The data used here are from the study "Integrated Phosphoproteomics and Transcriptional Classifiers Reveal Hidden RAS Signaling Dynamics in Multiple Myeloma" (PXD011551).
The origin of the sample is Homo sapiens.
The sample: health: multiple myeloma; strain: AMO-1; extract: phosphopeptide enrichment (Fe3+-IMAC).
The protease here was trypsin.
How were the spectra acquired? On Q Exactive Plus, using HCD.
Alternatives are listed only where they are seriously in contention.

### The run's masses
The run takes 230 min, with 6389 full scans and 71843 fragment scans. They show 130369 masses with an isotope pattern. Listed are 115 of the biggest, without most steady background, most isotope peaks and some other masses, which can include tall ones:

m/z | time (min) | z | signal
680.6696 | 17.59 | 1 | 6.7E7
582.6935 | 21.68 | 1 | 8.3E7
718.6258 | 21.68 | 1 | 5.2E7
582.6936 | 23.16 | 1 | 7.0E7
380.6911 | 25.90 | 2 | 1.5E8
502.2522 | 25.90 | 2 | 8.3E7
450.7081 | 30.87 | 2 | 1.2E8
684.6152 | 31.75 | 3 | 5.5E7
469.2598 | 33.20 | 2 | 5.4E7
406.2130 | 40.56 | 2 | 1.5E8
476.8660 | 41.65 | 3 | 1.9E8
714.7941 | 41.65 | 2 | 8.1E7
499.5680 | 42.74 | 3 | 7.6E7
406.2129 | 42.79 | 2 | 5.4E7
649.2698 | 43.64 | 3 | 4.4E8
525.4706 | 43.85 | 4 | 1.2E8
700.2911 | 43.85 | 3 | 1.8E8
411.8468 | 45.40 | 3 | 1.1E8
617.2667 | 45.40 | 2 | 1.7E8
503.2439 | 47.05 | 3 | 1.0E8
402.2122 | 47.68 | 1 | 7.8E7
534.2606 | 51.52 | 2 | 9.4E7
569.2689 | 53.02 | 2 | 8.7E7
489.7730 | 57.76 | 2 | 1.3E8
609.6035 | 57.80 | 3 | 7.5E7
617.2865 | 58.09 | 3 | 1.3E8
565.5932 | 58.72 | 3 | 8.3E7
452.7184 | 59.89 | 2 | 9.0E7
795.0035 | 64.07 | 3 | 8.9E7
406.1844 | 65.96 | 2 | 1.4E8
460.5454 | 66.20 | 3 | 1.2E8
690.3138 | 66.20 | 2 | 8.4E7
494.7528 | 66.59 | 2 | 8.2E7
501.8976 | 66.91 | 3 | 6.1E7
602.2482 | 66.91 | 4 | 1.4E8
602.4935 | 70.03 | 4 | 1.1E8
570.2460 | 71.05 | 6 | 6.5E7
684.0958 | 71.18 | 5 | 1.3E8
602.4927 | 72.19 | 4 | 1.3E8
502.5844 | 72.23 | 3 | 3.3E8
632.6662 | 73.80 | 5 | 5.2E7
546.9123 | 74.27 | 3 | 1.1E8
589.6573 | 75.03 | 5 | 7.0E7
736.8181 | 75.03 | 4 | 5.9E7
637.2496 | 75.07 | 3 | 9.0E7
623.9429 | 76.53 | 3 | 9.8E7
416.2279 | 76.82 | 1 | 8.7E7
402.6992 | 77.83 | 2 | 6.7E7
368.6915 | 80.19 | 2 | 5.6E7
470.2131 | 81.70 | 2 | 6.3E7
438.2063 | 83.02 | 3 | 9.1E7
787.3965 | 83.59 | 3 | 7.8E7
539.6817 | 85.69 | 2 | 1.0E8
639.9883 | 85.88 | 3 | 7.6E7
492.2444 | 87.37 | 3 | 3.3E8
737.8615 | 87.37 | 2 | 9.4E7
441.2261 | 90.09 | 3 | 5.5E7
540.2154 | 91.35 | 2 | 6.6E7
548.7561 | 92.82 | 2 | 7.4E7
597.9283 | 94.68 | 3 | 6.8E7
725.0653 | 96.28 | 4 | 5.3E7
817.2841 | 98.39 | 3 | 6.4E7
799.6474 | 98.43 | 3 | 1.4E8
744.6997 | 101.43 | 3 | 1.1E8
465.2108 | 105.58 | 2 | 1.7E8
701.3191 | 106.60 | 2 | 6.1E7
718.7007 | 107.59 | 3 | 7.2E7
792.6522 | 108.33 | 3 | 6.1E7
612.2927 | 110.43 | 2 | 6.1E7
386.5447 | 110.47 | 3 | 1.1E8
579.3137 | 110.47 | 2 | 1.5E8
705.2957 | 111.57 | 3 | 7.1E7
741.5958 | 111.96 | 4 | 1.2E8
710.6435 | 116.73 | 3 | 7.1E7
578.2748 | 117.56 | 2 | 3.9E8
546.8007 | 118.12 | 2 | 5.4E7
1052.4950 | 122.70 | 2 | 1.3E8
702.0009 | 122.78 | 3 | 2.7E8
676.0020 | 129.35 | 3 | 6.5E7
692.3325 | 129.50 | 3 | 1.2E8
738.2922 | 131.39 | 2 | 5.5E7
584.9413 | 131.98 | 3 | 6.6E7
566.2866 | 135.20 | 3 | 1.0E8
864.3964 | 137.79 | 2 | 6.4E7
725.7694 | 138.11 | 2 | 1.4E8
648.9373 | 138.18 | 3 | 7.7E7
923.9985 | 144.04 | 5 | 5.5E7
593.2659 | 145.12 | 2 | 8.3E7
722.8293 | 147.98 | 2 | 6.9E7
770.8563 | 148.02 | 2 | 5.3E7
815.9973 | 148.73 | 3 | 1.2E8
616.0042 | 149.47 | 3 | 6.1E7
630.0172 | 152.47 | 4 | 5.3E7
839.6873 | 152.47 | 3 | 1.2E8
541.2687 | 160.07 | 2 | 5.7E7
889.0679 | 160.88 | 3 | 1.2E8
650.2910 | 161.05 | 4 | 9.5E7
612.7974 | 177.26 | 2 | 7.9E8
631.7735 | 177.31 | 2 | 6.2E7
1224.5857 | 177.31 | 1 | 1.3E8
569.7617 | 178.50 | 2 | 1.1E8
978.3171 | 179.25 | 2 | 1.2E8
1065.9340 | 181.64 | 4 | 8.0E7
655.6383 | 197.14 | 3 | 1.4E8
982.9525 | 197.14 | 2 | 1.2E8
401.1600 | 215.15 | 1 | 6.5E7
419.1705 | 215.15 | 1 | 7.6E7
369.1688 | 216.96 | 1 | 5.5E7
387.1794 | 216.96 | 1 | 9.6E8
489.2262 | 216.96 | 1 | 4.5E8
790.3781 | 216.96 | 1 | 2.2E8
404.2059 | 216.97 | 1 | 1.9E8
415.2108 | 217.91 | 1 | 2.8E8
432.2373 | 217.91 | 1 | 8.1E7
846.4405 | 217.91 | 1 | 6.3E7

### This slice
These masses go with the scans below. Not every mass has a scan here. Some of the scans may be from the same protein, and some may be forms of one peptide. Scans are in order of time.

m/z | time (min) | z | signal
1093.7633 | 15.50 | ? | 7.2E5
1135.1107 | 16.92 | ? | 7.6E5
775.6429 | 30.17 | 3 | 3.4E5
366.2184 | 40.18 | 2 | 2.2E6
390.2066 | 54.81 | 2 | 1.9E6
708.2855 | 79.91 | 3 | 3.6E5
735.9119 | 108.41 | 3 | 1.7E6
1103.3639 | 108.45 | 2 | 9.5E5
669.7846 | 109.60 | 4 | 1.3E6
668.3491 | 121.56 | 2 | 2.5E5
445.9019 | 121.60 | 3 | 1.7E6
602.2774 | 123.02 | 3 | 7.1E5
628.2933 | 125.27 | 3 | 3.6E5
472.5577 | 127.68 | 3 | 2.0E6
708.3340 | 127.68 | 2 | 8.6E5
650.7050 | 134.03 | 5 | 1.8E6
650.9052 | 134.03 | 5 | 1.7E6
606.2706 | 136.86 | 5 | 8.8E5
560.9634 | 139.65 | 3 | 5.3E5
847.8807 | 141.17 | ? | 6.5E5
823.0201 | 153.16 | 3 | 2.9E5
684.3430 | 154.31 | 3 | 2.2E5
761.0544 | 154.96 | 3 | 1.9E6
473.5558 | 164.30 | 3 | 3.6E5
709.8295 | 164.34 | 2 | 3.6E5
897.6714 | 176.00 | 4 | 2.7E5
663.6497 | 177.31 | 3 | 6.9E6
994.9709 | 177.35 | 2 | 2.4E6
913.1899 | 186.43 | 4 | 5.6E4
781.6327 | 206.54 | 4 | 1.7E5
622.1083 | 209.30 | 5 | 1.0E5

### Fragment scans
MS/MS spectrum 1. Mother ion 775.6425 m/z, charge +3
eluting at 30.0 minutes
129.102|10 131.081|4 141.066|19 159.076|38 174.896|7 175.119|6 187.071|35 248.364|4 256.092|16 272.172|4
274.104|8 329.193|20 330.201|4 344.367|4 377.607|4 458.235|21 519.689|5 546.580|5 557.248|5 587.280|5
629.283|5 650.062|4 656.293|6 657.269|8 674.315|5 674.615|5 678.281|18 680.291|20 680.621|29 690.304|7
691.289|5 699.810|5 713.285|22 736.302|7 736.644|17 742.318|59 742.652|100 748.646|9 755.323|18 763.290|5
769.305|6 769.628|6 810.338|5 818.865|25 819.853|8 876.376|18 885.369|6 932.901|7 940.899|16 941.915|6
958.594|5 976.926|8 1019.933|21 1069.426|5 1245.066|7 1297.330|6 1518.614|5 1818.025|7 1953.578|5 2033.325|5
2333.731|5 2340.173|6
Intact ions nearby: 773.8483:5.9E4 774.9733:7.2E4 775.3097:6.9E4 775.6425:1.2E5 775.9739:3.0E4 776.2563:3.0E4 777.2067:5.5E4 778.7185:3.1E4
Assignment: GESAEDKEHEEGRDS(ph)EEGPR as its M+2 isotope
Est. probability: 99%
Other possibilities: none in contention
Protein: Hepatoma-derived growth factor-related protein 2 (HDGFL2, Q7Z4V5)
Labelled peaks: 159.08 -> a2, 175.12 -> y1, 187.07 -> b2, 256.09 -> b3-18, 272.17 -> y2, 274.10 -> b3, 329.19 -> y3, 458.24 -> y4, 557.25 -> y10-98^2, 587.28 -> y5, 656.29 -> y6-98, 690.30 -> y12-98^2, 742.32 -> precursor-98^3, 742.65 -> precursor-98^3+i, 769.31 -> precursor-17^3, 818.87 -> y14-98^2, 876.38 -> y15-98^2, 940.90 -> y16-98^2, 1019.93 -> y18-98^2

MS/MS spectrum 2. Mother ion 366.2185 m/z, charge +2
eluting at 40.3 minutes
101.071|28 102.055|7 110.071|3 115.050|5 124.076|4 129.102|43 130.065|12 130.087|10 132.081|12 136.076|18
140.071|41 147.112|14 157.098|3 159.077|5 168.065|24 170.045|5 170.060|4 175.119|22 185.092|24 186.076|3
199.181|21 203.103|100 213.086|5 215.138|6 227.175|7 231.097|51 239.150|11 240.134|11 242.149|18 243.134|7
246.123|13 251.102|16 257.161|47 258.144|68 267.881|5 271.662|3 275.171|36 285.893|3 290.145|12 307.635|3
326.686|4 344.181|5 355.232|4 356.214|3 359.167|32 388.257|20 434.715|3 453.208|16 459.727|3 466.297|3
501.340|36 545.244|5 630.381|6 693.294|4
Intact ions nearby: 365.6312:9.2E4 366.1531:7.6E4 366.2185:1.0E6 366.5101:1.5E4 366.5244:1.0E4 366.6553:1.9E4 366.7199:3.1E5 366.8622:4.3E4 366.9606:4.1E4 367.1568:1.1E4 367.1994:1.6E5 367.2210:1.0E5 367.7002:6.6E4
Assignment: TEVALAK
Est. probability: 40%
Other possibilities: none in contention
Protein: Microtubule-associated protein 4 (MAP4, P27816), if the peptide is right
Labelled peaks: 102.06 -> Imm-E, 129.10 -> y1-18, 130.09 -> y1-17, 147.11 -> y1, 203.10 -> a2, 213.09 -> b2-18, 231.10 -> b2, 355.23 -> internal VALA, 501.34 -> y5, 630.38 -> y6

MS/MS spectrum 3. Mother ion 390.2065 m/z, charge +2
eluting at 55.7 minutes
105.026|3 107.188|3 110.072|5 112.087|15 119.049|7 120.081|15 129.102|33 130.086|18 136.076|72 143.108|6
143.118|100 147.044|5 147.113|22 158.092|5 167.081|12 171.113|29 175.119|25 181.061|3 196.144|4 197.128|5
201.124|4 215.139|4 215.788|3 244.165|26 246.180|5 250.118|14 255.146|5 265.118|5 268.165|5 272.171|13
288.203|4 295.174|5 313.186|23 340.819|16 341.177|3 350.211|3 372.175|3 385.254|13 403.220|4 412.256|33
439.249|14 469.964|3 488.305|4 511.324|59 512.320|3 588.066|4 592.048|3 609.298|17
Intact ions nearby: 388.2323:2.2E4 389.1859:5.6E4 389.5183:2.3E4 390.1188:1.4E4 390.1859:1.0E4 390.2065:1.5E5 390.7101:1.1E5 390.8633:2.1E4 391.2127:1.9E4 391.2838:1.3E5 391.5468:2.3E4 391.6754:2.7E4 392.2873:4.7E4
Assignment: no reliable match

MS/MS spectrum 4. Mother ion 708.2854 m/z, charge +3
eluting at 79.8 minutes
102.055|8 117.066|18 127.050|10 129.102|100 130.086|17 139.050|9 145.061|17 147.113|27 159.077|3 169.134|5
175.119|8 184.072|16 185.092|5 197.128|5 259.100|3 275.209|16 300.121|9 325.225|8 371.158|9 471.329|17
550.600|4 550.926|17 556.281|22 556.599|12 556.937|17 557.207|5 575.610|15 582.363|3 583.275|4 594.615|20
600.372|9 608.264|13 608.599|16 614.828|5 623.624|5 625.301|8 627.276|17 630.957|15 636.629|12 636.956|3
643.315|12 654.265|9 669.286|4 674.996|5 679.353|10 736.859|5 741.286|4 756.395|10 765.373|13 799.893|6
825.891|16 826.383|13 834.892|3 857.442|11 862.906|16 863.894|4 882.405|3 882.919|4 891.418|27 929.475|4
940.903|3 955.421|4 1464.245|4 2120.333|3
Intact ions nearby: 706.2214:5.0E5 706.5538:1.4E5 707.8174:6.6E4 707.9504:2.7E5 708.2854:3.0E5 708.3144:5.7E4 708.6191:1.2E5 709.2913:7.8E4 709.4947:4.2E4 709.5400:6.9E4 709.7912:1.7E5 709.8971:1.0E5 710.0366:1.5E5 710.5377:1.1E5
Assignment: GSGGS(ph)S(ph)GDELREDDEPVKK as its M+1 isotope
Est. probability: 60%
Other possibilities: GS(ph)GGSS(ph)GDELREDDEPVKK as its M+1 isotope (35%)
Protein: Hepatoma-derived growth factor-related protein 2 (HDGFL2, Q7Z4V5)
Labelled peaks for the leading candidate: 102.06 -> Imm-E, 117.07 -> a2, 127.05 -> b2-18, 129.10 -> y1-18, 130.09 -> y1-17, 145.06 -> b2, 147.11 -> y1, 184.07 -> b3-18, 259.10 -> b4, 275.21 -> y2, 325.23 -> internal PVK, 471.33 -> y4, 582.36 -> y5-18, 600.37 -> y5, 614.83 -> y10^2, 679.35 -> y11^2, 736.86 -> y12^2, 765.37 -> y13^2, 799.89 -> y14-98^2

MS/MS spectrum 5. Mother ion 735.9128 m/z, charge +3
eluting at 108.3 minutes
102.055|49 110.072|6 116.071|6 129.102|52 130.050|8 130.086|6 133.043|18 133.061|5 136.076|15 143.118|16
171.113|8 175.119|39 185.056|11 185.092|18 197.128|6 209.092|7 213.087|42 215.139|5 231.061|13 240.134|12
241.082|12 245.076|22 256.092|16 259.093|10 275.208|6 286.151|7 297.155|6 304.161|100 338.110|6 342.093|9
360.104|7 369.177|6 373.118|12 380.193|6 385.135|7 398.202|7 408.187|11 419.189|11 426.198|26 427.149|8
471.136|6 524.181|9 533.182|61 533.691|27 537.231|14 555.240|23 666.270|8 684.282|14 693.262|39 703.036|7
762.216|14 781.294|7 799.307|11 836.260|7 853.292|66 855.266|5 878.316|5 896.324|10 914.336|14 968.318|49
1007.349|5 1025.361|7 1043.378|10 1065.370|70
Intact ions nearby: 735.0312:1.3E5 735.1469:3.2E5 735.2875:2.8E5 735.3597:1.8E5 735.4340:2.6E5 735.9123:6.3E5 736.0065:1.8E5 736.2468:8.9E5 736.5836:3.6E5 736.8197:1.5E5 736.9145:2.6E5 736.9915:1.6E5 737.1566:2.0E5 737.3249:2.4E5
Assignment: GLS(ph)GEEEDDEPDC(cam)C(cam)NDER
Est. probability: 99%
Other possibilities: none in contention
Protein: Putative ATP-dependent RNA helicase DHX57 (DHX57, Q6P158)
Labelled peaks: 102.06 -> Imm-E, 133.04 -> Imm-C(cam), 143.12 -> a2, 171.11 -> b2, 175.12 -> y1, 185.09 -> internal PD-28, 213.09 -> internal PD, 231.06 -> internal DD, 240.13 -> b3-98, 241.08 -> internal EE-18, 245.08 -> internal ED, 259.09 -> internal EE, 286.15 -> y2-18, 297.16 -> b4-98, 304.16 -> y2, 338.11 -> b3, 342.09 -> internal EDD-18, 360.10 -> internal EDD, 373.12 -> internal PDC(cam), 419.19 -> y3, 426.20 -> b5-98, 427.15 -> y6^2, 555.24 -> b6-98, 684.28 -> b7-98, 693.26 -> y5, 762.22 -> internal PDC(cam)C(cam)ND, 799.31 -> b8-98, 836.26 -> y6-17, 853.29 -> y6, 914.34 -> b9-98, 968.32 -> y7, 1043.38 -> b10-98, 1065.37 -> y8

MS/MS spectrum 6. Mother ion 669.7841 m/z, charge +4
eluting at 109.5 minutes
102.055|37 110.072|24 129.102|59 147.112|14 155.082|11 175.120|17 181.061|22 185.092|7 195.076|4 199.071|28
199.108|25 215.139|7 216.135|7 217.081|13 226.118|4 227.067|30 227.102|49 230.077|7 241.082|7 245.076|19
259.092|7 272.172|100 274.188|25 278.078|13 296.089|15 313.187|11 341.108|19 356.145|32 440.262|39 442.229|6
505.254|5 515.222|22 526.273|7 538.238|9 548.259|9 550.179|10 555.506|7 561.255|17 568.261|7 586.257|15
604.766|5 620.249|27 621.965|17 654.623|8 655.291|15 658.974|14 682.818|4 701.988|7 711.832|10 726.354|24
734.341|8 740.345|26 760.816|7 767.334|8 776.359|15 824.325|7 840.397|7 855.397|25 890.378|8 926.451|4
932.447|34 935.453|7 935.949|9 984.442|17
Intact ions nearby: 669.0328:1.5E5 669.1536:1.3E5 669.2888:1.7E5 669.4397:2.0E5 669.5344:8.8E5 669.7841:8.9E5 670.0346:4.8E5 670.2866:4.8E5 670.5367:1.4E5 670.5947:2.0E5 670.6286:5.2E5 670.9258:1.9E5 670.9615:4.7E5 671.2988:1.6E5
Assignment: EDNPEEPSKEITSHEEGGGDVS(ph)PR as its M+1 isotope
Est. probability: 99%
Other possibilities: none in contention
Protein: Isoform 3 of Ligand-dependent corepressor (LCOR, Q96JN0-3)
Labelled peaks: 102.06 -> a1, 110.07 -> Imm-H, 175.12 -> y1, 185.09 -> internal PS, 199.11 -> internal PE-28, 215.14 -> internal IT, 216.14 -> internal SK, 217.08 -> a2, 227.07 -> b2-18, 227.10 -> internal PE, 230.08 -> internal DN, 241.08 -> internal EE-18, 245.08 -> b2, 259.09 -> internal EE, 272.17 -> y2, 313.19 -> internal PSK, 341.11 -> b3-18, 356.15 -> internal PEE, 440.26 -> y4-98, 442.23 -> internal EPSK, 538.24 -> y4, 561.26 -> y11-98^2, 604.77 -> y12-98^2, 654.62 -> y18^3, 655.29 -> y13-98^2, 711.83 -> y14-98^2, 726.35 -> y8-98, 760.82 -> y14^2, 776.36 -> y15-98^2, 824.33 -> y8, 840.40 -> y16-98^2, 855.40 -> y9-98, 932.45 -> y18-98^2, 984.44 -> y10-98

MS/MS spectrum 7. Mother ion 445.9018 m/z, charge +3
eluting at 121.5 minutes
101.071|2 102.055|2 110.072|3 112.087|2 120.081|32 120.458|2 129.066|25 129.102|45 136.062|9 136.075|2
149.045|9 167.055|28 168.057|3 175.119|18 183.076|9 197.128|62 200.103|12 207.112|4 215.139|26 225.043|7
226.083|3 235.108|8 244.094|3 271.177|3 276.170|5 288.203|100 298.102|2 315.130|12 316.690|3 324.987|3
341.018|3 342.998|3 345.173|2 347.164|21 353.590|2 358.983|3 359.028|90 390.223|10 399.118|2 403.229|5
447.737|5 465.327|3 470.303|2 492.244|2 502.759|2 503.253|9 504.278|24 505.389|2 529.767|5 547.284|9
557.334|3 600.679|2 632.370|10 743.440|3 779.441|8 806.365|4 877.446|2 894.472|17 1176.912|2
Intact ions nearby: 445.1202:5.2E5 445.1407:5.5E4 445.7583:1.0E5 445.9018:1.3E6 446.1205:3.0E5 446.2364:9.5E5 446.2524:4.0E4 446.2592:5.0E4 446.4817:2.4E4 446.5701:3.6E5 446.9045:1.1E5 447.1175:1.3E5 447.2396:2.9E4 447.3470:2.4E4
Assignment: EIAQDFKTDLR
Est. probability: 99%
Other possibilities: none in contention
Protein: Histone H3.1t (H3-4, Q16695) (or a close relative)
Labelled peaks: 101.07 -> Imm-Q, 102.06 -> a1, 112.09 -> Imm-R-17, 120.08 -> Imm-F, 175.12 -> y1, 200.10 -> internal AQ, 215.14 -> a2, 244.09 -> internal QD, 271.18 -> y2-17, 276.17 -> internal FK, 288.20 -> y2, 315.13 -> internal AQD, 316.69 -> y5^2, 390.22 -> y6^2, 403.23 -> y3, 447.74 -> y7^2, 492.24 -> internal DFKT, 502.76 -> y8-18^2, 503.25 -> y8-17^2, 504.28 -> y4, 547.28 -> y9^2, 632.37 -> y5, 779.44 -> y6, 877.45 -> y7-17, 894.47 -> y7

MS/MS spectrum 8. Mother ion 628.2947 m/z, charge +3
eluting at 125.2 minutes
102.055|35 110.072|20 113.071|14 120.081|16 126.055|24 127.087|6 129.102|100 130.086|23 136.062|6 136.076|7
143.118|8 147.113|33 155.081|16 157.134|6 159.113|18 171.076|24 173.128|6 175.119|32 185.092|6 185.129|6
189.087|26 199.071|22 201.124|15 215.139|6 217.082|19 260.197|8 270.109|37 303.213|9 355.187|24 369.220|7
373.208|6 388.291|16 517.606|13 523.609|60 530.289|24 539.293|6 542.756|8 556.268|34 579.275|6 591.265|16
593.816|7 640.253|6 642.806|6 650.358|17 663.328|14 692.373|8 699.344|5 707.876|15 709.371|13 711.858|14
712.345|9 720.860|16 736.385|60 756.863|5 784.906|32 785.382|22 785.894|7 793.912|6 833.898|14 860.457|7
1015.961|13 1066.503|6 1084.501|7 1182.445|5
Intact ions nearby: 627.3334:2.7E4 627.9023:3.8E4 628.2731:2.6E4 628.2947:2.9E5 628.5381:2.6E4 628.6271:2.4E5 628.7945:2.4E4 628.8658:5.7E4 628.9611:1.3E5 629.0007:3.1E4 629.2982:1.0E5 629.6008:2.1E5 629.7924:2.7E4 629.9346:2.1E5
Assignment: ESPGDLTRS(ph)PEMDKLK
Est. probability: 80%
Other possibilities: ESPGDLT(ph)RSPEMDKLK (20%)
Protein: Zinc finger ZZ-type and EF-hand domain-containing protein 1 (ZZEF1, O43149)
Labelled peaks for the leading candidate: 102.06 -> a1, 129.10 -> y1-18, 130.09 -> y1-17, 147.11 -> y1, 189.09 -> a2, 199.07 -> b2-18, 217.08 -> b2, 260.20 -> y2, 270.11 -> internal PGD, 388.29 -> y3, 556.27 -> y14^3, 593.82 -> y10-98^2, 642.81 -> y10^2, 650.36 -> y11-98^2, 699.34 -> y11^2, 707.88 -> y12-98^2, 736.39 -> y13-98^2, 756.86 -> y12^2, 784.91 -> y14-98^2, 785.38 -> y13^2, 833.90 -> y14^2, 860.46 -> y7

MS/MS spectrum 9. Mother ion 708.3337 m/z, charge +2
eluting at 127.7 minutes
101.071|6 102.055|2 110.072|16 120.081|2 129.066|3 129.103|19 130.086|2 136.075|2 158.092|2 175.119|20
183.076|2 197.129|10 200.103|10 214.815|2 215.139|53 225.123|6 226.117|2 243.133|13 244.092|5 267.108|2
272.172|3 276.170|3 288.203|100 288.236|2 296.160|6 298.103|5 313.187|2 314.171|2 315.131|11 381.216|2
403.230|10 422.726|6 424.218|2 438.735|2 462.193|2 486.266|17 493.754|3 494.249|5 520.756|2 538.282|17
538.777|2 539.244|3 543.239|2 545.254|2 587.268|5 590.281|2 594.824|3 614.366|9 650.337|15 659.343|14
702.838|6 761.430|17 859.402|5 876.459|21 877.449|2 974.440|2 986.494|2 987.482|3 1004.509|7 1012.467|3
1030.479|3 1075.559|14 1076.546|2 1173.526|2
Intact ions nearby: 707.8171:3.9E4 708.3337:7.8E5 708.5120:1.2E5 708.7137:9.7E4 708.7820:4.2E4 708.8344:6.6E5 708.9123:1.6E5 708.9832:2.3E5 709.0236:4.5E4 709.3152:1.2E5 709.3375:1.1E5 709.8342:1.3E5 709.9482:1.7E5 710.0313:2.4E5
Compared with scan 7, the neutral mass is about 79.97 Da heavier. Shared peaks include that scan's y1, y2 and y3. Moved by the same mass, divided by the ion's charge: that scan's y6 to 859.40, y7 to 974.44, y9^2 to 587.27.
Assignment: EIAQDFKT(ph)DLR
Est. probability: 99%
Other possibilities: none in contention
Protein: Histone H3.1t (H3-4, Q16695) (or a close relative)
Labelled peaks: 101.07 -> Imm-Q, 102.06 -> a1, 120.08 -> Imm-F, 158.09 -> y1-17, 175.12 -> y1, 200.10 -> internal AQ, 215.14 -> a2, 225.12 -> b2-18, 243.13 -> b2, 244.09 -> internal QD, 276.17 -> internal FK, 288.20 -> y2, 296.16 -> b3-18, 313.19 -> internal IAQ, 314.17 -> b3, 315.13 -> internal AQD, 381.22 -> y6-98^2, 403.23 -> y3, 424.22 -> b4-18, 438.74 -> y7-98^2, 486.27 -> y4-98, 538.28 -> y9-98^2, 539.24 -> b5-18, 543.24 -> y8-17^2, 587.27 -> y9^2, 594.82 -> y10-98^2, 614.37 -> y5-98, 659.34 -> precursor-98^2, 761.43 -> y6-98, 859.40 -> y6, 876.46 -> y7-98, 974.44 -> y7, 1004.51 -> y8-98, 1030.48 -> b9-98, 1075.56 -> y9-98, 1173.53 -> y9

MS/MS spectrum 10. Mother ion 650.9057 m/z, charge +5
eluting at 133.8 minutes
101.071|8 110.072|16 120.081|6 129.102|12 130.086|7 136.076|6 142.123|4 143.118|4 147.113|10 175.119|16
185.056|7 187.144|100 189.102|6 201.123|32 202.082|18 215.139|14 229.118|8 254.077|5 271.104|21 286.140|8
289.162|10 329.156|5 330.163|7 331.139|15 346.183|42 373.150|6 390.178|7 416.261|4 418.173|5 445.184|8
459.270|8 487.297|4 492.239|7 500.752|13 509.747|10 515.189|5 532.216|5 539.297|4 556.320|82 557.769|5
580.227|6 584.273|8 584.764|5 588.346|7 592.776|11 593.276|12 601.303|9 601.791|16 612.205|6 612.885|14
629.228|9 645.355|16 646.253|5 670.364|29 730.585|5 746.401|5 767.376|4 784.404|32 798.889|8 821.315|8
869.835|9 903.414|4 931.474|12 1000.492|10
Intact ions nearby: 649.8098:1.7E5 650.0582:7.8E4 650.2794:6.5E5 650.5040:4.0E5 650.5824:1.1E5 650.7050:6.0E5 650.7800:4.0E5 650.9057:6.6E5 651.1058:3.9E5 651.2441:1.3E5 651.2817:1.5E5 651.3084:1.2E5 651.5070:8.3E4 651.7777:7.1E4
Assignment: TIDLGAAAHYTGDKAS(ph)PDQNASTHTPQSSVK as its M+2 isotope
Est. probability: 30%
Other possibilities: TIDLGAAAHY(ph)TGDKASPDQNASTHTPQSSVK as its M+2 isotope (15%)
Protein: Clathrin interactor 1 (CLINT1, Q14677), if the peptide is right
Labelled peaks for the leading candidate: 101.07 -> Imm-Q, 110.07 -> Imm-H, 129.10 -> y1-18, 130.09 -> y1-17, 136.08 -> Imm-Y, 147.11 -> y1, 187.14 -> a2, 215.14 -> b2, 286.14 -> internal DLG, 330.16 -> b3, 557.77 -> b11^2, 645.36 -> y6, 746.40 -> y7, 798.89 -> y15^2

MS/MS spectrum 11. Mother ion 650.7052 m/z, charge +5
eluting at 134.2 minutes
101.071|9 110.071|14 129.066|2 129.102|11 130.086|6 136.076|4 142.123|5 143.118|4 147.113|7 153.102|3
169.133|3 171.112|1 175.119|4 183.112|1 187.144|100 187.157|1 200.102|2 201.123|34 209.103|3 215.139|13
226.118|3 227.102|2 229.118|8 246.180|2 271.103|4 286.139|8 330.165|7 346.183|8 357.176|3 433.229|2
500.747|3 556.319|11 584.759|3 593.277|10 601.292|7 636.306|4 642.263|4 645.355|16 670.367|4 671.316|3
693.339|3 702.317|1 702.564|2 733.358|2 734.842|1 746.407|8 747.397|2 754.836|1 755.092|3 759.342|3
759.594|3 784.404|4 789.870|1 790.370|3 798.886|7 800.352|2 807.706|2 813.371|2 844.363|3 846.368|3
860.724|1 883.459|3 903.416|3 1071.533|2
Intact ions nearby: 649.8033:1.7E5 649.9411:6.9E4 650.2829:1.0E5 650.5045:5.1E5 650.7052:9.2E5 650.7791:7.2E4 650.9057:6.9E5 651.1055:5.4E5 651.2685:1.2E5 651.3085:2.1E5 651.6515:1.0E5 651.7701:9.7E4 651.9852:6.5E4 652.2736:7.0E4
Assignment: TIDLGAAAHYTGDKAS(ph)PDQNASTHTPQSSVK as its M+1 isotope
Est. probability: 70%
Other possibilities: TIDLGAAAHY(ph)TGDKASPDQNASTHTPQSSVK as its M+1 isotope (10%); TIDLGAAAHYT(ph)GDKASPDQNASTHTPQSSVK as its M+1 isotope (5%)
Protein: Clathrin interactor 1 (CLINT1, Q14677)
Labelled peaks for the leading candidate: 101.07 -> Imm-Q, 110.07 -> Imm-H, 129.07 -> internal GA, 129.10 -> y1-18, 130.09 -> y1-17, 136.08 -> Imm-Y, 143.12 -> internal LG-28, 147.11 -> y1, 171.11 -> internal LG, 187.14 -> a2, 200.10 -> internal GAA, 201.12 -> internal ID-28, 209.10 -> internal AH, 215.14 -> b2, 226.12 -> internal PQ, 229.12 -> internal ID, 246.18 -> y2, 286.14 -> internal DLG, 330.17 -> b3, 357.18 -> internal DLGA, 433.23 -> y8-18^2, 645.36 -> y6, 746.41 -> y7, 789.87 -> y15-18^2, 790.37 -> y15-17^2, 798.89 -> y15^2, 800.35 -> y22^3, 883.46 -> y8, 1071.53 -> y10

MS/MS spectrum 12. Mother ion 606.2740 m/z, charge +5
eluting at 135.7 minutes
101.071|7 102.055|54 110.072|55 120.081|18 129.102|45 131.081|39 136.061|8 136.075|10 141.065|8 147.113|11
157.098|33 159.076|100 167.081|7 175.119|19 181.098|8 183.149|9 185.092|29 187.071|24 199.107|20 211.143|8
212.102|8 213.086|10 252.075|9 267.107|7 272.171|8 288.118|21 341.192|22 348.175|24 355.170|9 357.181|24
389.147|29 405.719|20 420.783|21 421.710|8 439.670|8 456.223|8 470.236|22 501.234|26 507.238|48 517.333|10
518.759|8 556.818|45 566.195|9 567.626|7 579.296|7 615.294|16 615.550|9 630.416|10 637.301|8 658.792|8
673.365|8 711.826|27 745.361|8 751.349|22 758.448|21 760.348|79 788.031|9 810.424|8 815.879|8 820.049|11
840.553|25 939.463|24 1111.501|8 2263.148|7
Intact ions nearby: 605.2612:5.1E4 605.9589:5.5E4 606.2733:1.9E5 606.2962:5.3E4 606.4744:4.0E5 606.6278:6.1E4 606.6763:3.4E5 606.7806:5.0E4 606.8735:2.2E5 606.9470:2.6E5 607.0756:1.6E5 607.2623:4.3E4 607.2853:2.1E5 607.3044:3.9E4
Assignment: TGEPSPPHDILHEPPDVVS(ph)DDEKDHGK
Est. probability: 85%
Other possibilities: none in contention
Protein: RalA-binding protein 1 (RALBP1, Q15311)
Labelled peaks: 102.06 -> Imm-E, 110.07 -> Imm-H, 129.10 -> y1-18, 131.08 -> a2, 141.07 -> b2-18, 147.11 -> y1, 159.08 -> b2, 288.12 -> b3, 341.19 -> y3, 348.18 -> y6-18^2, 357.18 -> y6^2, 456.22 -> y4, 507.24 -> b10-18^2, 673.37 -> internal PPHDIL, 711.83 -> y13-98^2, 745.36 -> b14-18^2, 760.35 -> y14-98^2, 1111.50 -> y10-98

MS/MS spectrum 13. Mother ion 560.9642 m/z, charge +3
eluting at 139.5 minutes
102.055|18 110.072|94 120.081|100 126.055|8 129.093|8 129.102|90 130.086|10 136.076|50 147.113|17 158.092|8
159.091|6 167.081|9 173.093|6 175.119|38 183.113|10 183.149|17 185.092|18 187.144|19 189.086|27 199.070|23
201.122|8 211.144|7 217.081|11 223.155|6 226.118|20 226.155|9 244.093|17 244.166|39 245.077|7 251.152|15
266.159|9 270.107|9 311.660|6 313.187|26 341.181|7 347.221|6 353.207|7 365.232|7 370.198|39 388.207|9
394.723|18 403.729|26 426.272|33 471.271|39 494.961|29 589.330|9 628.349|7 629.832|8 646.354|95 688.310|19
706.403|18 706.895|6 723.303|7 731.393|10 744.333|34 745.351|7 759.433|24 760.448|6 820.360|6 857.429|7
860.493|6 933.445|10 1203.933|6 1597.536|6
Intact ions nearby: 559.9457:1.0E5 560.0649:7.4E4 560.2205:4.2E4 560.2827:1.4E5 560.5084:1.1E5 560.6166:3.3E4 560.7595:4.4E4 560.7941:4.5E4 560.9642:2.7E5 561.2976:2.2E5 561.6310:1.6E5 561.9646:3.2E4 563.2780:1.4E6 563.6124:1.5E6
Assignment: HKVISGTTLGYLS(ph)PK
Est. probability: 99%
Other possibilities: none in contention
Protein: Double-stranded RNA-binding protein Staufen homolog 2 (STAU2, Q9NUL3)
Labelled peaks: 110.07 -> Imm-H, 129.10 -> y1-18, 130.09 -> y1-17, 136.08 -> Imm-Y, 147.11 -> y1, 226.16 -> y2-18, 244.17 -> y2, 266.16 -> b2, 313.19 -> y3-98, 347.22 -> b3-18, 353.21 -> b7-18^2, 365.23 -> b3, 403.73 -> b8-18^2, 426.27 -> y4-98, 589.33 -> y5-98, 646.35 -> y6-98, 744.33 -> y6, 759.43 -> y7-98, 857.43 -> y7, 860.49 -> y8-98

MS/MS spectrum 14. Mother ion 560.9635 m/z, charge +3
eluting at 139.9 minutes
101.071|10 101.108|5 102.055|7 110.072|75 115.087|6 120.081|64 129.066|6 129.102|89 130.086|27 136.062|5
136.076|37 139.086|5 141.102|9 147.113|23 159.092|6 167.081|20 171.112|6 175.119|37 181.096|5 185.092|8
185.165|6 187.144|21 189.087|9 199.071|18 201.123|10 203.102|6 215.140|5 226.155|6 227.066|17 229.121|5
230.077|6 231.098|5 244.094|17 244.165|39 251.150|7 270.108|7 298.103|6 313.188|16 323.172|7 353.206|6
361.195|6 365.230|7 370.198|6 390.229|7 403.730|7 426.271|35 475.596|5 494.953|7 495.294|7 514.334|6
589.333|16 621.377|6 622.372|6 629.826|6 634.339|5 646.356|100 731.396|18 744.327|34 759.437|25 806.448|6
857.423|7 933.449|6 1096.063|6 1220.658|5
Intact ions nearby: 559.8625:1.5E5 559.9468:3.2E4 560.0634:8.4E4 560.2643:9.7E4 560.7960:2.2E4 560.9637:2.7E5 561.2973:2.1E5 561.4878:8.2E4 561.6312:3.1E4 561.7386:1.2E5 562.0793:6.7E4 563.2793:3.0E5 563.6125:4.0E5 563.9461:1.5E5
Same precursor as scan 13 and at about the same time. Recurring here: that scan's b3, y1, y2, y6 and y7.
Assignment: HKVISGTTLGYLS(ph)PK
Est. probability: 99%
Other possibilities: none in contention
Protein: Double-stranded RNA-binding protein Staufen homolog 2 (STAU2, Q9NUL3)
Labelled peaks: 101.11 -> Imm-K, 110.07 -> Imm-H, 129.10 -> y1-18, 130.09 -> y1-17, 136.08 -> Imm-Y, 147.11 -> y1, 171.11 -> internal LG, 185.09 -> internal TT-18, 187.14 -> internal TL-28, 201.12 -> internal IS, 203.10 -> internal TT, 215.14 -> internal TL, 226.16 -> y2-18, 244.17 -> y2, 313.19 -> y3-98, 353.21 -> b7-18^2, 365.23 -> b3, 403.73 -> b8-18^2, 426.27 -> y4-98, 589.33 -> y5-98, 622.37 -> b6, 646.36 -> y6-98, 744.33 -> y6, 759.44 -> y7-98, 806.45 -> b8-18, 857.42 -> y7

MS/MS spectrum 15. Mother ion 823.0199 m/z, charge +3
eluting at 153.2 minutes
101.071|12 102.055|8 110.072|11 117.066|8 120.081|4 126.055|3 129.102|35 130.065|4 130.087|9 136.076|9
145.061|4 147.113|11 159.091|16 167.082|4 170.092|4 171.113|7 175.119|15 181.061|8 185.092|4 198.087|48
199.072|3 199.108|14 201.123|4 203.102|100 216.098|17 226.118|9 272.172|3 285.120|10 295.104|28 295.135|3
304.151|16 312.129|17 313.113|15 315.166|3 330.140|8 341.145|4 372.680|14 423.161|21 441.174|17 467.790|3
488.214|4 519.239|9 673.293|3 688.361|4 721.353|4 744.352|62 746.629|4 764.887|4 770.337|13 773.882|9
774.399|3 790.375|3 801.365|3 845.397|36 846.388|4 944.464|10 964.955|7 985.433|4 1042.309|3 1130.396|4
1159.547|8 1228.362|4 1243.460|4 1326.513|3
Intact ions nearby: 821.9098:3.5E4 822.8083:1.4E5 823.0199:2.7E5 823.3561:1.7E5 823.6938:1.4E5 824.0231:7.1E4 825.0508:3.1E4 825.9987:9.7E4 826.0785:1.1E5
Assignment: (pyro)-QGGSQPSSFS(ph)PGQSQVTPQDQEK
Est. probability: 75%
Other possibilities: (pyro)-QGGSQPSS(ph)FSPGQSQVTPQDQEK (10%)
Protein: Cleavage stimulation factor subunit 2 tau variant (CSTF2T, Q9H0L4)
Labelled peaks for the leading candidate: 101.07 -> Imm-Q, 102.06 -> Imm-E, 117.07 -> internal GS-28, 120.08 -> Imm-F, 129.10 -> y1-18, 130.09 -> y1-17, 145.06 -> internal GS, 147.11 -> y1, 167.08 -> internal PS-18, 171.11 -> internal TP-28, 185.09 -> internal PS, 198.09 -> a3, 199.11 -> internal TP, 201.12 -> internal VT, 216.10 -> internal SQ, 226.12 -> internal QP, 285.12 -> a4, 295.10 -> b4-18, 313.11 -> b4, 315.17 -> internal SQV, 330.14 -> internal GGSQ, 341.15 -> internal PQD, 372.68 -> y6^2, 423.16 -> b5-18, 441.17 -> b5, 519.24 -> y4, 721.35 -> y13^2, 744.35 -> y6, 845.40 -> y7, 944.46 -> y8, 964.96 -> y18-98^2, 1159.55 -> y10

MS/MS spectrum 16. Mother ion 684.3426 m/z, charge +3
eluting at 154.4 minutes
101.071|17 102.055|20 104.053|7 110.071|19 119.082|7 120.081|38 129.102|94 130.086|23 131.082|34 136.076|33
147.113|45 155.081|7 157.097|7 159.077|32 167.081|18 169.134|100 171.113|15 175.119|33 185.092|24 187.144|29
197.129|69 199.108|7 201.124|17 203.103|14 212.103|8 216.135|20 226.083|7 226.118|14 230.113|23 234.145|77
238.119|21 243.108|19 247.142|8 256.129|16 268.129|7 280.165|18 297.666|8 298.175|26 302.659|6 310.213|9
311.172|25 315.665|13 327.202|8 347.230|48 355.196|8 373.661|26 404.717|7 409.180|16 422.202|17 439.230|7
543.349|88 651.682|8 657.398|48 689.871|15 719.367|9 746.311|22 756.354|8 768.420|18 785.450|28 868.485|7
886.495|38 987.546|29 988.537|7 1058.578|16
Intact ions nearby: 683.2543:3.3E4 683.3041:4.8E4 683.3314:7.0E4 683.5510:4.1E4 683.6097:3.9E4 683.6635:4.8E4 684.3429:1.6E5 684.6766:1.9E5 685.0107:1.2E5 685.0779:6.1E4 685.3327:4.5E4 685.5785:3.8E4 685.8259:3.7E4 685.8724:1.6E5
Assignment: ASPVTTS(ph)PTAATTQNPVLSK
Est. probability: 65%
Other possibilities: ASPVTT(ph)SPTAATTQNPVLSK (10%); ASPVTTSPT(ph)AATTQNPVLSK (10%); ASPVT(ph)TSPTAATTQNPVLSK (5%)
Protein: Isoform 3 of Ligand-dependent corepressor (LCOR, Q96JN0-3) (or a close relative)
Labelled peaks for the leading candidate: 101.07 -> Imm-Q, 129.10 -> y1-18, 130.09 -> y1-17, 131.08 -> a2, 147.11 -> y1, 159.08 -> b2, 216.14 -> y2-18, 234.15 -> y2, 238.12 -> b3-18, 256.13 -> b3, 280.17 -> internal PVT-18, 298.18 -> internal PVT, 310.21 -> internal PVL, 311.17 -> internal NPV, 327.20 -> a4, 347.23 -> y3, 355.20 -> b4, 439.23 -> internal QNPV, 543.35 -> y5, 651.68 -> precursor-98^3, 657.40 -> y6, 768.42 -> y7-17, 785.45 -> y7, 868.49 -> y8-18, 886.50 -> y8, 987.55 -> y9, 1058.58 -> y10

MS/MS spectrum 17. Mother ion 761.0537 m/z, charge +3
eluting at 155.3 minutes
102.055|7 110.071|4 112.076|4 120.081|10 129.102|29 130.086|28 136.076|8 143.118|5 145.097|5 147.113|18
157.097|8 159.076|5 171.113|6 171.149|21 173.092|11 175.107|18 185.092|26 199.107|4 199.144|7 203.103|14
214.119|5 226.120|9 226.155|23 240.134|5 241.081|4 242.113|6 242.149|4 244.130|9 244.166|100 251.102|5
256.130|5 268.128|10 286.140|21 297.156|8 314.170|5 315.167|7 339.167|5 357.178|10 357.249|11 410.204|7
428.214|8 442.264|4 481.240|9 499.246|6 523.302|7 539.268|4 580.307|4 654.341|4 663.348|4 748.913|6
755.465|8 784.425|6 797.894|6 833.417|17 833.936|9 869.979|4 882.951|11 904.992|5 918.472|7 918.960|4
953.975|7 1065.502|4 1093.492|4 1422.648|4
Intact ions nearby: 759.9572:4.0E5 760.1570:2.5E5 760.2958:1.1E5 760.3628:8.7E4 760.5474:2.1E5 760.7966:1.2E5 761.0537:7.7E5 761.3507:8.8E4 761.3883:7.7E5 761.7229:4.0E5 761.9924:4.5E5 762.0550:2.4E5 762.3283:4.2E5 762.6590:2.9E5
Assignment: TTTAAAVASTGPSSRS(ph)PSTLLPK
Est. probability: 45%
Other possibilities: TTTAAAVAS(ph)TGPSSRSPSTLLPK (15%); TTTAAAVASTGPSS(ph)RSPSTLLPK (10%); TTTAAAVASTGPS(ph)SRSPSTLLPK (10%)
Protein: Microtubule-associated protein 4 (MAP4, P27816), if the peptide is right
Labelled peaks for the leading candidate: 129.10 -> y1-18, 130.09 -> y1-17, 143.12 -> internal AV-28, 145.10 -> internal TA-28, 147.11 -> y1, 159.08 -> internal AS, 171.11 -> internal AV, 173.09 -> internal TA, 175.11 -> a2, 185.09 -> b2-18, 203.10 -> b2, 214.12 -> internal AAA, 226.12 -> internal TAA-18, 226.16 -> y2-18, 242.11 -> internal GPS, 242.15 -> internal AAV, 244.13 -> internal TAA, 244.17 -> y2, 256.13 -> internal TGP, 286.14 -> b3-18, 315.17 -> internal TAAA, 357.18 -> b4-18, 357.25 -> y3, 428.21 -> b5-18, 499.25 -> b6-18, 748.91 -> y15-98^2, 755.47 -> y7, 784.43 -> y16-98^2, 797.89 -> y15^2, 833.42 -> y16^2, 882.95 -> y17^2, 904.99 -> y19-98^2, 918.47 -> y18^2, 953.98 -> y19^2

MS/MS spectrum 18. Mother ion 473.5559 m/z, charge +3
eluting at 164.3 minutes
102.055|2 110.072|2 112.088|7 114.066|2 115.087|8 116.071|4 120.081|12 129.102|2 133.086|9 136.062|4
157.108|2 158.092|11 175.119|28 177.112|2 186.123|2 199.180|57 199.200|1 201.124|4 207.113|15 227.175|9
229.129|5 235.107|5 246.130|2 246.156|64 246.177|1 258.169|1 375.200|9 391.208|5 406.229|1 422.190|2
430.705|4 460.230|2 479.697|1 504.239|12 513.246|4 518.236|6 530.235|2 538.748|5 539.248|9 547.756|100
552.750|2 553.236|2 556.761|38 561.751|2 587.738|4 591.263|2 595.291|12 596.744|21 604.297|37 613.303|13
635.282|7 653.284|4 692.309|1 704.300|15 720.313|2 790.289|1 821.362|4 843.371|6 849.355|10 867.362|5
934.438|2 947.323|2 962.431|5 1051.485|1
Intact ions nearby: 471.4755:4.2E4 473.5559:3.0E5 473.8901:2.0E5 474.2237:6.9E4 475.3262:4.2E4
Assignment: LLSFRS(ph)MEEAR
Est. probability: 90%
Other possibilities: LLS(ph)FRSMEEAR (5%)
Protein: Zinc finger ZZ-type and EF-hand domain-containing protein 1 (ZZEF1, O43149)
Labelled peaks for the leading candidate: 102.06 -> Imm-E, 112.09 -> Imm-R-17, 120.08 -> Imm-F, 157.11 -> y1-18, 158.09 -> y1-17, 175.12 -> y1, 199.18 -> a2, 201.12 -> internal LS, 207.11 -> internal SF-28, 227.18 -> b2, 229.13 -> y2-17, 235.11 -> internal SF, 246.16 -> y2, 375.20 -> y3, 391.21 -> internal SFR, 430.71 -> y7-98^2, 479.70 -> y7^2, 504.24 -> y4, 547.76 -> y9-98^2, 587.74 -> y9-18^2, 596.74 -> y9^2, 604.30 -> y10-98^2, 635.28 -> y5, 653.28 -> y10^2, 704.30 -> y6-98

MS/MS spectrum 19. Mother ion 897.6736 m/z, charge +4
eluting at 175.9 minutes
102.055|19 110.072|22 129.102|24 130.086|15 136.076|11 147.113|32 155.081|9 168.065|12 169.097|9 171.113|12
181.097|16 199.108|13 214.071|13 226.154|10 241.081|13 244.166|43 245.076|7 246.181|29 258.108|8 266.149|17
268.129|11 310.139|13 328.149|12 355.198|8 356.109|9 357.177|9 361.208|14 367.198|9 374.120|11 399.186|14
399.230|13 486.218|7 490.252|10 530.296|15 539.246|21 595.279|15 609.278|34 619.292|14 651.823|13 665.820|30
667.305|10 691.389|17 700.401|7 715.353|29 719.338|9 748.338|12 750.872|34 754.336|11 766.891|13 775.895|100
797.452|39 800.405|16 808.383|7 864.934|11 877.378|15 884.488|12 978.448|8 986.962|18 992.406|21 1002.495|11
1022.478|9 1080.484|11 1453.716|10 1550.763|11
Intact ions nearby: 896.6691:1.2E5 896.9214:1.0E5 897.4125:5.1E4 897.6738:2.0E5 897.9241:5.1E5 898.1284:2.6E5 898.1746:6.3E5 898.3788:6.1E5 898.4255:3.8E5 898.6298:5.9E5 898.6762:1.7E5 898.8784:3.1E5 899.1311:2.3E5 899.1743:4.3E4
Assignment: TSSVVEEHFQASVS(ph)PTEAAPPATGDQSPGLGTQPK
Est. probability: 15%
Other possibilities: TSS(ph)VVEEHFQASVSPTEAAPPATGDQSPGLGTQPK (15%); TS(ph)SVVEEHFQASVSPTEAAPPATGDQSPGLGTQPK (10%); TSSVVEEHFQAS(ph)VSPTEAAPPATGDQSPGLGTQPK (10%)
Protein: Zinc finger ZZ-type and EF-hand domain-containing protein 1 (ZZEF1, O43149), if the peptide is right
Labelled peaks for the leading candidate: 102.06 -> Imm-E, 110.07 -> Imm-H, 129.10 -> y1-18, 130.09 -> y1-17, 147.11 -> y1, 226.15 -> y2-18, 244.17 -> y2, 258.11 -> b3-18, 266.15 -> internal APP, 310.14 -> internal PTE-18, 328.15 -> internal PTE, 355.20 -> y3-17, 357.18 -> b4-18, 367.20 -> internal PPAT, 399.19 -> internal PTEA, 399.23 -> y8^2, 530.30 -> y5, 539.25 -> internal PPATGD, 700.40 -> y7, 766.89 -> y16-18^2, 775.90 -> y16^2, 797.45 -> y8, 884.49 -> y9, 1453.72 -> y15, 1550.76 -> y16

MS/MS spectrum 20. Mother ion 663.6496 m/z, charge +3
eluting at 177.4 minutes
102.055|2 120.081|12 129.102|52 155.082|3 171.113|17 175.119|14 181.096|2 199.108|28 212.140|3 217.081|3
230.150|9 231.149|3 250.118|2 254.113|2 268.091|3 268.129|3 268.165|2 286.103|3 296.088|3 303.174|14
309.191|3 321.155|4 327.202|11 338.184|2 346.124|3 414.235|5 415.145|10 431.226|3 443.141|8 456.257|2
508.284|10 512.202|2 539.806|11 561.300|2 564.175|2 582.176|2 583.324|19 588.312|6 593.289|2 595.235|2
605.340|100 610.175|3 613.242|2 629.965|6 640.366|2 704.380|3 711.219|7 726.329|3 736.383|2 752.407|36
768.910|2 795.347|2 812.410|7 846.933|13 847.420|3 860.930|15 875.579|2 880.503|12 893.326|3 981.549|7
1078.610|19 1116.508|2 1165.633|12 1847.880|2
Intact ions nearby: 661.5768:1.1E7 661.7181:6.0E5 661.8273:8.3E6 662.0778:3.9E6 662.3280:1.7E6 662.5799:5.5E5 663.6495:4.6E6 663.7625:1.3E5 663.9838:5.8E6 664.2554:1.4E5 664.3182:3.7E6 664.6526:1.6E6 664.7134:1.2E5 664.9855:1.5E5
Assignment: TPS(ph)SEEISPTKFPGLYR
Est. probability: 90%
Other possibilities: TPSS(ph)EEISPTKFPGLYR (5%)
Protein: RalA-binding protein 1 (RALBP1, Q15311)
Labelled peaks for the leading candidate: 102.06 -> Imm-E, 120.08 -> Imm-F, 155.08 -> internal PG, 171.11 -> a2, 175.12 -> y1, 181.10 -> b2-18, 199.11 -> b2, 212.14 -> internal TK-18, 217.08 -> internal SE, 230.15 -> internal TK, 268.13 -> b3-98, 268.17 -> internal PGL, 303.17 -> y5^2, 309.19 -> internal PTK-18, 321.16 -> y2-17, 327.20 -> internal PTK, 338.18 -> y2, 346.12 -> internal SEE, 414.24 -> internal SPTK, 431.23 -> internal PGLY, 508.28 -> y4, 539.81 -> y9^2, 564.18 -> b5-18, 582.18 -> b5, 583.32 -> y10^2, 588.31 -> y5-17, 605.34 -> y5, 610.18 -> internal PS(ph)SEE, 613.24 -> b6-98, 629.97 -> y16^3, 704.38 -> y12^2, 711.22 -> b6, 726.33 -> b7-98, 752.41 -> y6, 768.91 -> y13^2, 812.41 -> y14^2, 846.93 -> y15-98^2, 880.50 -> y7, 893.33 -> b8-18, 981.55 -> y8, 1078.61 -> y9, 1165.63 -> y10

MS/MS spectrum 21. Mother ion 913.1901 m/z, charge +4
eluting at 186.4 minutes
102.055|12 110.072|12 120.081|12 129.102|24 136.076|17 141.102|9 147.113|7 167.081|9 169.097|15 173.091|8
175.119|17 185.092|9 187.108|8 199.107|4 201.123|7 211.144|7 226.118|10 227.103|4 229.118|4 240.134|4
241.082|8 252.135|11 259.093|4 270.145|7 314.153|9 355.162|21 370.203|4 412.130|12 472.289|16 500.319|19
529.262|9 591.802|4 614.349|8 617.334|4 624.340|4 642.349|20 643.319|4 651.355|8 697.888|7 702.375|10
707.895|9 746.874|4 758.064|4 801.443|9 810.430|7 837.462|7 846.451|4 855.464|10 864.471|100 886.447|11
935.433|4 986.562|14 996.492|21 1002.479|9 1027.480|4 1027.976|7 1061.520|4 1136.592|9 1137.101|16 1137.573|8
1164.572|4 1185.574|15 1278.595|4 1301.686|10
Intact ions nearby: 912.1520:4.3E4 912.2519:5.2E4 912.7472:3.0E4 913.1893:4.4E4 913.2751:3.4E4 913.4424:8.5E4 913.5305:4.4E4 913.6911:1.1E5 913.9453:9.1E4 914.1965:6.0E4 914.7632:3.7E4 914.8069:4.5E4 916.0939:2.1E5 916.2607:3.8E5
Assignment: LPSSSGLPAADVSPATAEEPLS(ph)PST(ph)PTRRPPFTR
Est. probability: 50%
Other possibilities: LPSSSGLPAADVSPATAEEPLS(ph)PS(ph)TPTRRPPFTR (25%); LPSSSGLPAADVSPATAEEPLS(ph)PSTPT(ph)RRPPFTR (10%)
Protein: Zinc finger ZZ-type and EF-hand domain-containing protein 1 (ZZEF1, O43149)
Labelled peaks for the leading candidate: 102.06 -> Imm-E, 120.08 -> Imm-F, 175.12 -> y1, 211.14 -> b2, 240.13 -> internal PAA, 252.14 -> y4-17^2, 270.15 -> internal PAT, 355.16 -> internal PAAD, 529.26 -> b6, 614.35 -> a7, 617.33 -> y5, 624.34 -> b7-18, 642.35 -> b7, 697.89 -> y12-98^2, 746.87 -> y12^2, 810.43 -> b9, 886.45 -> y15-98^2, 935.43 -> y15^2, 996.49 -> b11, 1164.57 -> b13-18, 1185.57 -> y21-98^2

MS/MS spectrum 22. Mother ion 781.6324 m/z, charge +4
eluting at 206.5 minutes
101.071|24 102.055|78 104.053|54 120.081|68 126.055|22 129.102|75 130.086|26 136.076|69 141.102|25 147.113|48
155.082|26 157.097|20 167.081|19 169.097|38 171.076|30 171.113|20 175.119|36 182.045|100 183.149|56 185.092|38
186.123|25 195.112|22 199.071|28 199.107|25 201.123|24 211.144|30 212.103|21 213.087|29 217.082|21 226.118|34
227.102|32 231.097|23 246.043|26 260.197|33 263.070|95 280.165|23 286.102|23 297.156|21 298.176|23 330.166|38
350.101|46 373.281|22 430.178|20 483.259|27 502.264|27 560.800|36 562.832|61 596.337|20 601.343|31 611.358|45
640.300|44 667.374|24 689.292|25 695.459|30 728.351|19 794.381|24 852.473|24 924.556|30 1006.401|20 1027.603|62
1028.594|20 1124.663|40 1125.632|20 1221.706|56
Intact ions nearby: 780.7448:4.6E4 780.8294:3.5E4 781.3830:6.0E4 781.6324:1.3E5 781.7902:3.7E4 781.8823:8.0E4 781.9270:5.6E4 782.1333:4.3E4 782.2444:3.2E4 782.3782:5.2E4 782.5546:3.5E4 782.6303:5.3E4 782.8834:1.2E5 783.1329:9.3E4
Assignment: DM(ox)SPLSETEMALGKDVT(ph)PPPETEVVLIK as its M+1 isotope
Est. probability: 75%
Other possibilities: DM(ox)SPLS(ph)ETEMALGKDVTPPPETEVVLIK as its M+1 isotope (10%)
Protein: Microtubule-associated protein 4 (MAP4, P27816)
Labelled peaks for the leading candidate: 102.06 -> Imm-E, 104.05 -> Imm-M, 129.10 -> y1-18, 130.09 -> y1-17, 147.11 -> y1, 199.07 -> b2-64, 260.20 -> y2, 263.07 -> b2, 280.17 -> internal SPL-18, 286.10 -> b3-64, 298.18 -> internal SPL, 330.17 -> internal LSE, 350.10 -> b3, 373.28 -> y3, 562.83 -> y10^2, 611.36 -> y11^2, 1006.40 -> b9, 1027.60 -> y9, 1124.66 -> y10, 1221.71 -> y11

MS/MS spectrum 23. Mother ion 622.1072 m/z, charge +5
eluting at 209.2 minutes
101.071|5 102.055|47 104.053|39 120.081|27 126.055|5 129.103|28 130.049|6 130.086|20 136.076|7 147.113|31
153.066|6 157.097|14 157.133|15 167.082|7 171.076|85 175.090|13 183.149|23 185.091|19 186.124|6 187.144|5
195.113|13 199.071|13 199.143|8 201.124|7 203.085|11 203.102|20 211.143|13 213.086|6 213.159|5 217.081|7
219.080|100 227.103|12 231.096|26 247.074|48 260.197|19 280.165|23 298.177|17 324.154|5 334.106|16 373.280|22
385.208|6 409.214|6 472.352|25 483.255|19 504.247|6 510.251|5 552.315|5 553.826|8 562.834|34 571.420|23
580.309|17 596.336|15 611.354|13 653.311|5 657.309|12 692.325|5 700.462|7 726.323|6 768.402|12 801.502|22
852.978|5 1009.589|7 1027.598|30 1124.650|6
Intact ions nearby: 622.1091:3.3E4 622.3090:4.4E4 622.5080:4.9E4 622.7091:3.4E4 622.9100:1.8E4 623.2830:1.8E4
Assignment: DMSPLS(ph)ETEMALGKDVTPPPETEVVLIK
Est. probability: 35%
Other possibilities: DMSPLSETEMALGKDVT(ph)PPPETEVVLIK (35%); DMSPLSET(ph)EMALGKDVTPPPETEVVLIK (15%)
Protein: Microtubule-associated protein 4 (MAP4, P27816)
Labelled peaks for the leading candidate: 102.06 -> Imm-E, 104.05 -> Imm-M, 129.10 -> y1-18, 130.09 -> y1-17, 147.11 -> y1, 157.10 -> internal SP-28, 167.08 -> internal SP-18, 175.09 -> internal MA-28, 183.15 -> internal PL-28, 185.09 -> internal SP, 186.12 -> internal GK, 187.14 -> y3^2, 195.11 -> internal PP, 199.14 -> internal VV, 201.12 -> internal VT, 203.09 -> internal MA, 203.10 -> internal ET-28, 211.14 -> internal PL, 213.09 -> internal ET-18, 213.16 -> internal VL, 219.08 -> a2, 227.10 -> internal PE, 231.10 -> internal ET, 247.07 -> b2, 260.20 -> y2, 280.17 -> internal SPL-18, 298.18 -> internal SPL, 324.15 -> internal PPE, 334.11 -> b3, 373.28 -> y3, 472.35 -> y4, 553.83 -> y10-18^2, 562.83 -> y10^2, 571.42 -> y5, 611.35 -> y11^2, 653.31 -> internal PPETEV, 700.46 -> y6, 801.50 -> y7, 852.98 -> y16-17^2, 1009.59 -> y9-18, 1027.60 -> y9, 1124.65 -> y10

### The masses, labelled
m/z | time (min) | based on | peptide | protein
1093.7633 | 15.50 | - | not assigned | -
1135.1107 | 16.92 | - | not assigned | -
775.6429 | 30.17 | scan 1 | GESAEDKEHEEGRDS(ph)EEGPR as its M+2 isotope | HDGFL2
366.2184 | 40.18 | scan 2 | TEVALAK (only a guess) | MAP4, if the peptide is right
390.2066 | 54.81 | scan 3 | not assigned | -
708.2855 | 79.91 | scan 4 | GSGGS(ph)S(ph)GDELREDDEPVKK as its M+1 isotope (site uncertain) | HDGFL2
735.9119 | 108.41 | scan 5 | GLS(ph)GEEEDDEPDC(cam)C(cam)NDER | DHX57
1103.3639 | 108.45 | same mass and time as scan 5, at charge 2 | GLS(ph)GEEEDDEPDC(cam)C(cam)NDER | DHX57
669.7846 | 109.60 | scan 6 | EDNPEEPSKEITSHEEGGGDVS(ph)PR as its M+1 isotope | LCOR
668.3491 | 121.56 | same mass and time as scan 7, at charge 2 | EIAQDFKTDLR | H3-4 (or a close relative)
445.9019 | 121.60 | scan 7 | EIAQDFKTDLR | H3-4 (or a close relative)
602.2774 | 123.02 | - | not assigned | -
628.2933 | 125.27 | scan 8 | ESPGDLTRS(ph)PEMDKLK (site uncertain) | ZZEF1
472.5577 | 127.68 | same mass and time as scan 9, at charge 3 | EIAQDFKT(ph)DLR | H3-4 (or a close relative)
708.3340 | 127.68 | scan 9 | EIAQDFKT(ph)DLR | H3-4 (or a close relative)
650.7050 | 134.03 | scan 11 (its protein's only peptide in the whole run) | TIDLGAAAHYTGDKAS(ph)PDQNASTHTPQSSVK as its M+1 isotope (site uncertain) | CLINT1 (rests on one peptide)
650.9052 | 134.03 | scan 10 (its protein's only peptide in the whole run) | TIDLGAAAHYTGDKAS(ph)PDQNASTHTPQSSVK as its M+2 isotope (only a guess) | CLINT1, if the peptide is right (rests on one peptide)
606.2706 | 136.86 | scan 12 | TGEPSPPHDILHEPPDVVS(ph)DDEKDHGK | RALBP1
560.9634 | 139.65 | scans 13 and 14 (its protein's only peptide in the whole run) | HKVISGTTLGYLS(ph)PK | STAU2 (rests on one peptide)
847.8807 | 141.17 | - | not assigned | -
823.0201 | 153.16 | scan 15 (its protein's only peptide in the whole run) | (pyro)-QGGSQPSSFS(ph)PGQSQVTPQDQEK (site uncertain) | CSTF2T (rests on one peptide)
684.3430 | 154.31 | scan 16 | ASPVTTS(ph)PTAATTQNPVLSK (site uncertain) | LCOR (or a close relative)
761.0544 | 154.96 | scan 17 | TTTAAAVASTGPSSRS(ph)PSTLLPK (only a guess) | MAP4, if the peptide is right
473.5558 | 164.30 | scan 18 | LLSFRS(ph)MEEAR (site uncertain) | ZZEF1
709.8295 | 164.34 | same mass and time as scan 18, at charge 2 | LLSFRS(ph)MEEAR (site uncertain) | ZZEF1
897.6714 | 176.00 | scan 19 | TSSVVEEHFQASVS(ph)PTEAAPPATGDQSPGLGTQPK (only a guess) | ZZEF1, if the peptide is right
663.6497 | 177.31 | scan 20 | TPS(ph)SEEISPTKFPGLYR (site uncertain) | RALBP1
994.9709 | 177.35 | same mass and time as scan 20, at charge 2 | TPS(ph)SEEISPTKFPGLYR (site uncertain) | RALBP1
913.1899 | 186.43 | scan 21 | LPSSSGLPAADVSPATAEEPLS(ph)PST(ph)PTRRPPFTR (site uncertain) | ZZEF1
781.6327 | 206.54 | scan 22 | DM(ox)SPLSETEMALGKDVT(ph)PPPETEVVLIK as its M+1 isotope (site uncertain) | MAP4
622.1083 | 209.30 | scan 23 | DMSPLS(ph)ETEMALGKDVTPPPETEVVLIK (site uncertain) | MAP4

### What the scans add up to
- Scans 1 and 4: 2 peptides of Hepatoma-derived growth factor-related protein 2 (HDGFL2, Q7Z4V5). These scans cover residues 365-383 and 611-630 of its 671 residues.
- Scans 6 and 16: 2 peptides of Isoform 3 of Ligand-dependent corepressor (LCOR, Q96JN0-3). These scans cover residues 36-55 and 562-585 of its 1557 residues. 1 of the peptides could also come from a close relative.
- Scans 8, 18 and 21: 3 peptides of Zinc finger ZZ-type and EF-hand domain-containing protein 1 (ZZEF1, O43149). These scans cover residues 232-247, 1497-1530 and 1535-1545 of its 2961 residues. Scan 19 may belong here too.
- Scans 12 and 20: 2 peptides of RalA-binding protein 1 (RALBP1, Q15311). These scans cover residues 27-70 of its 655 residues.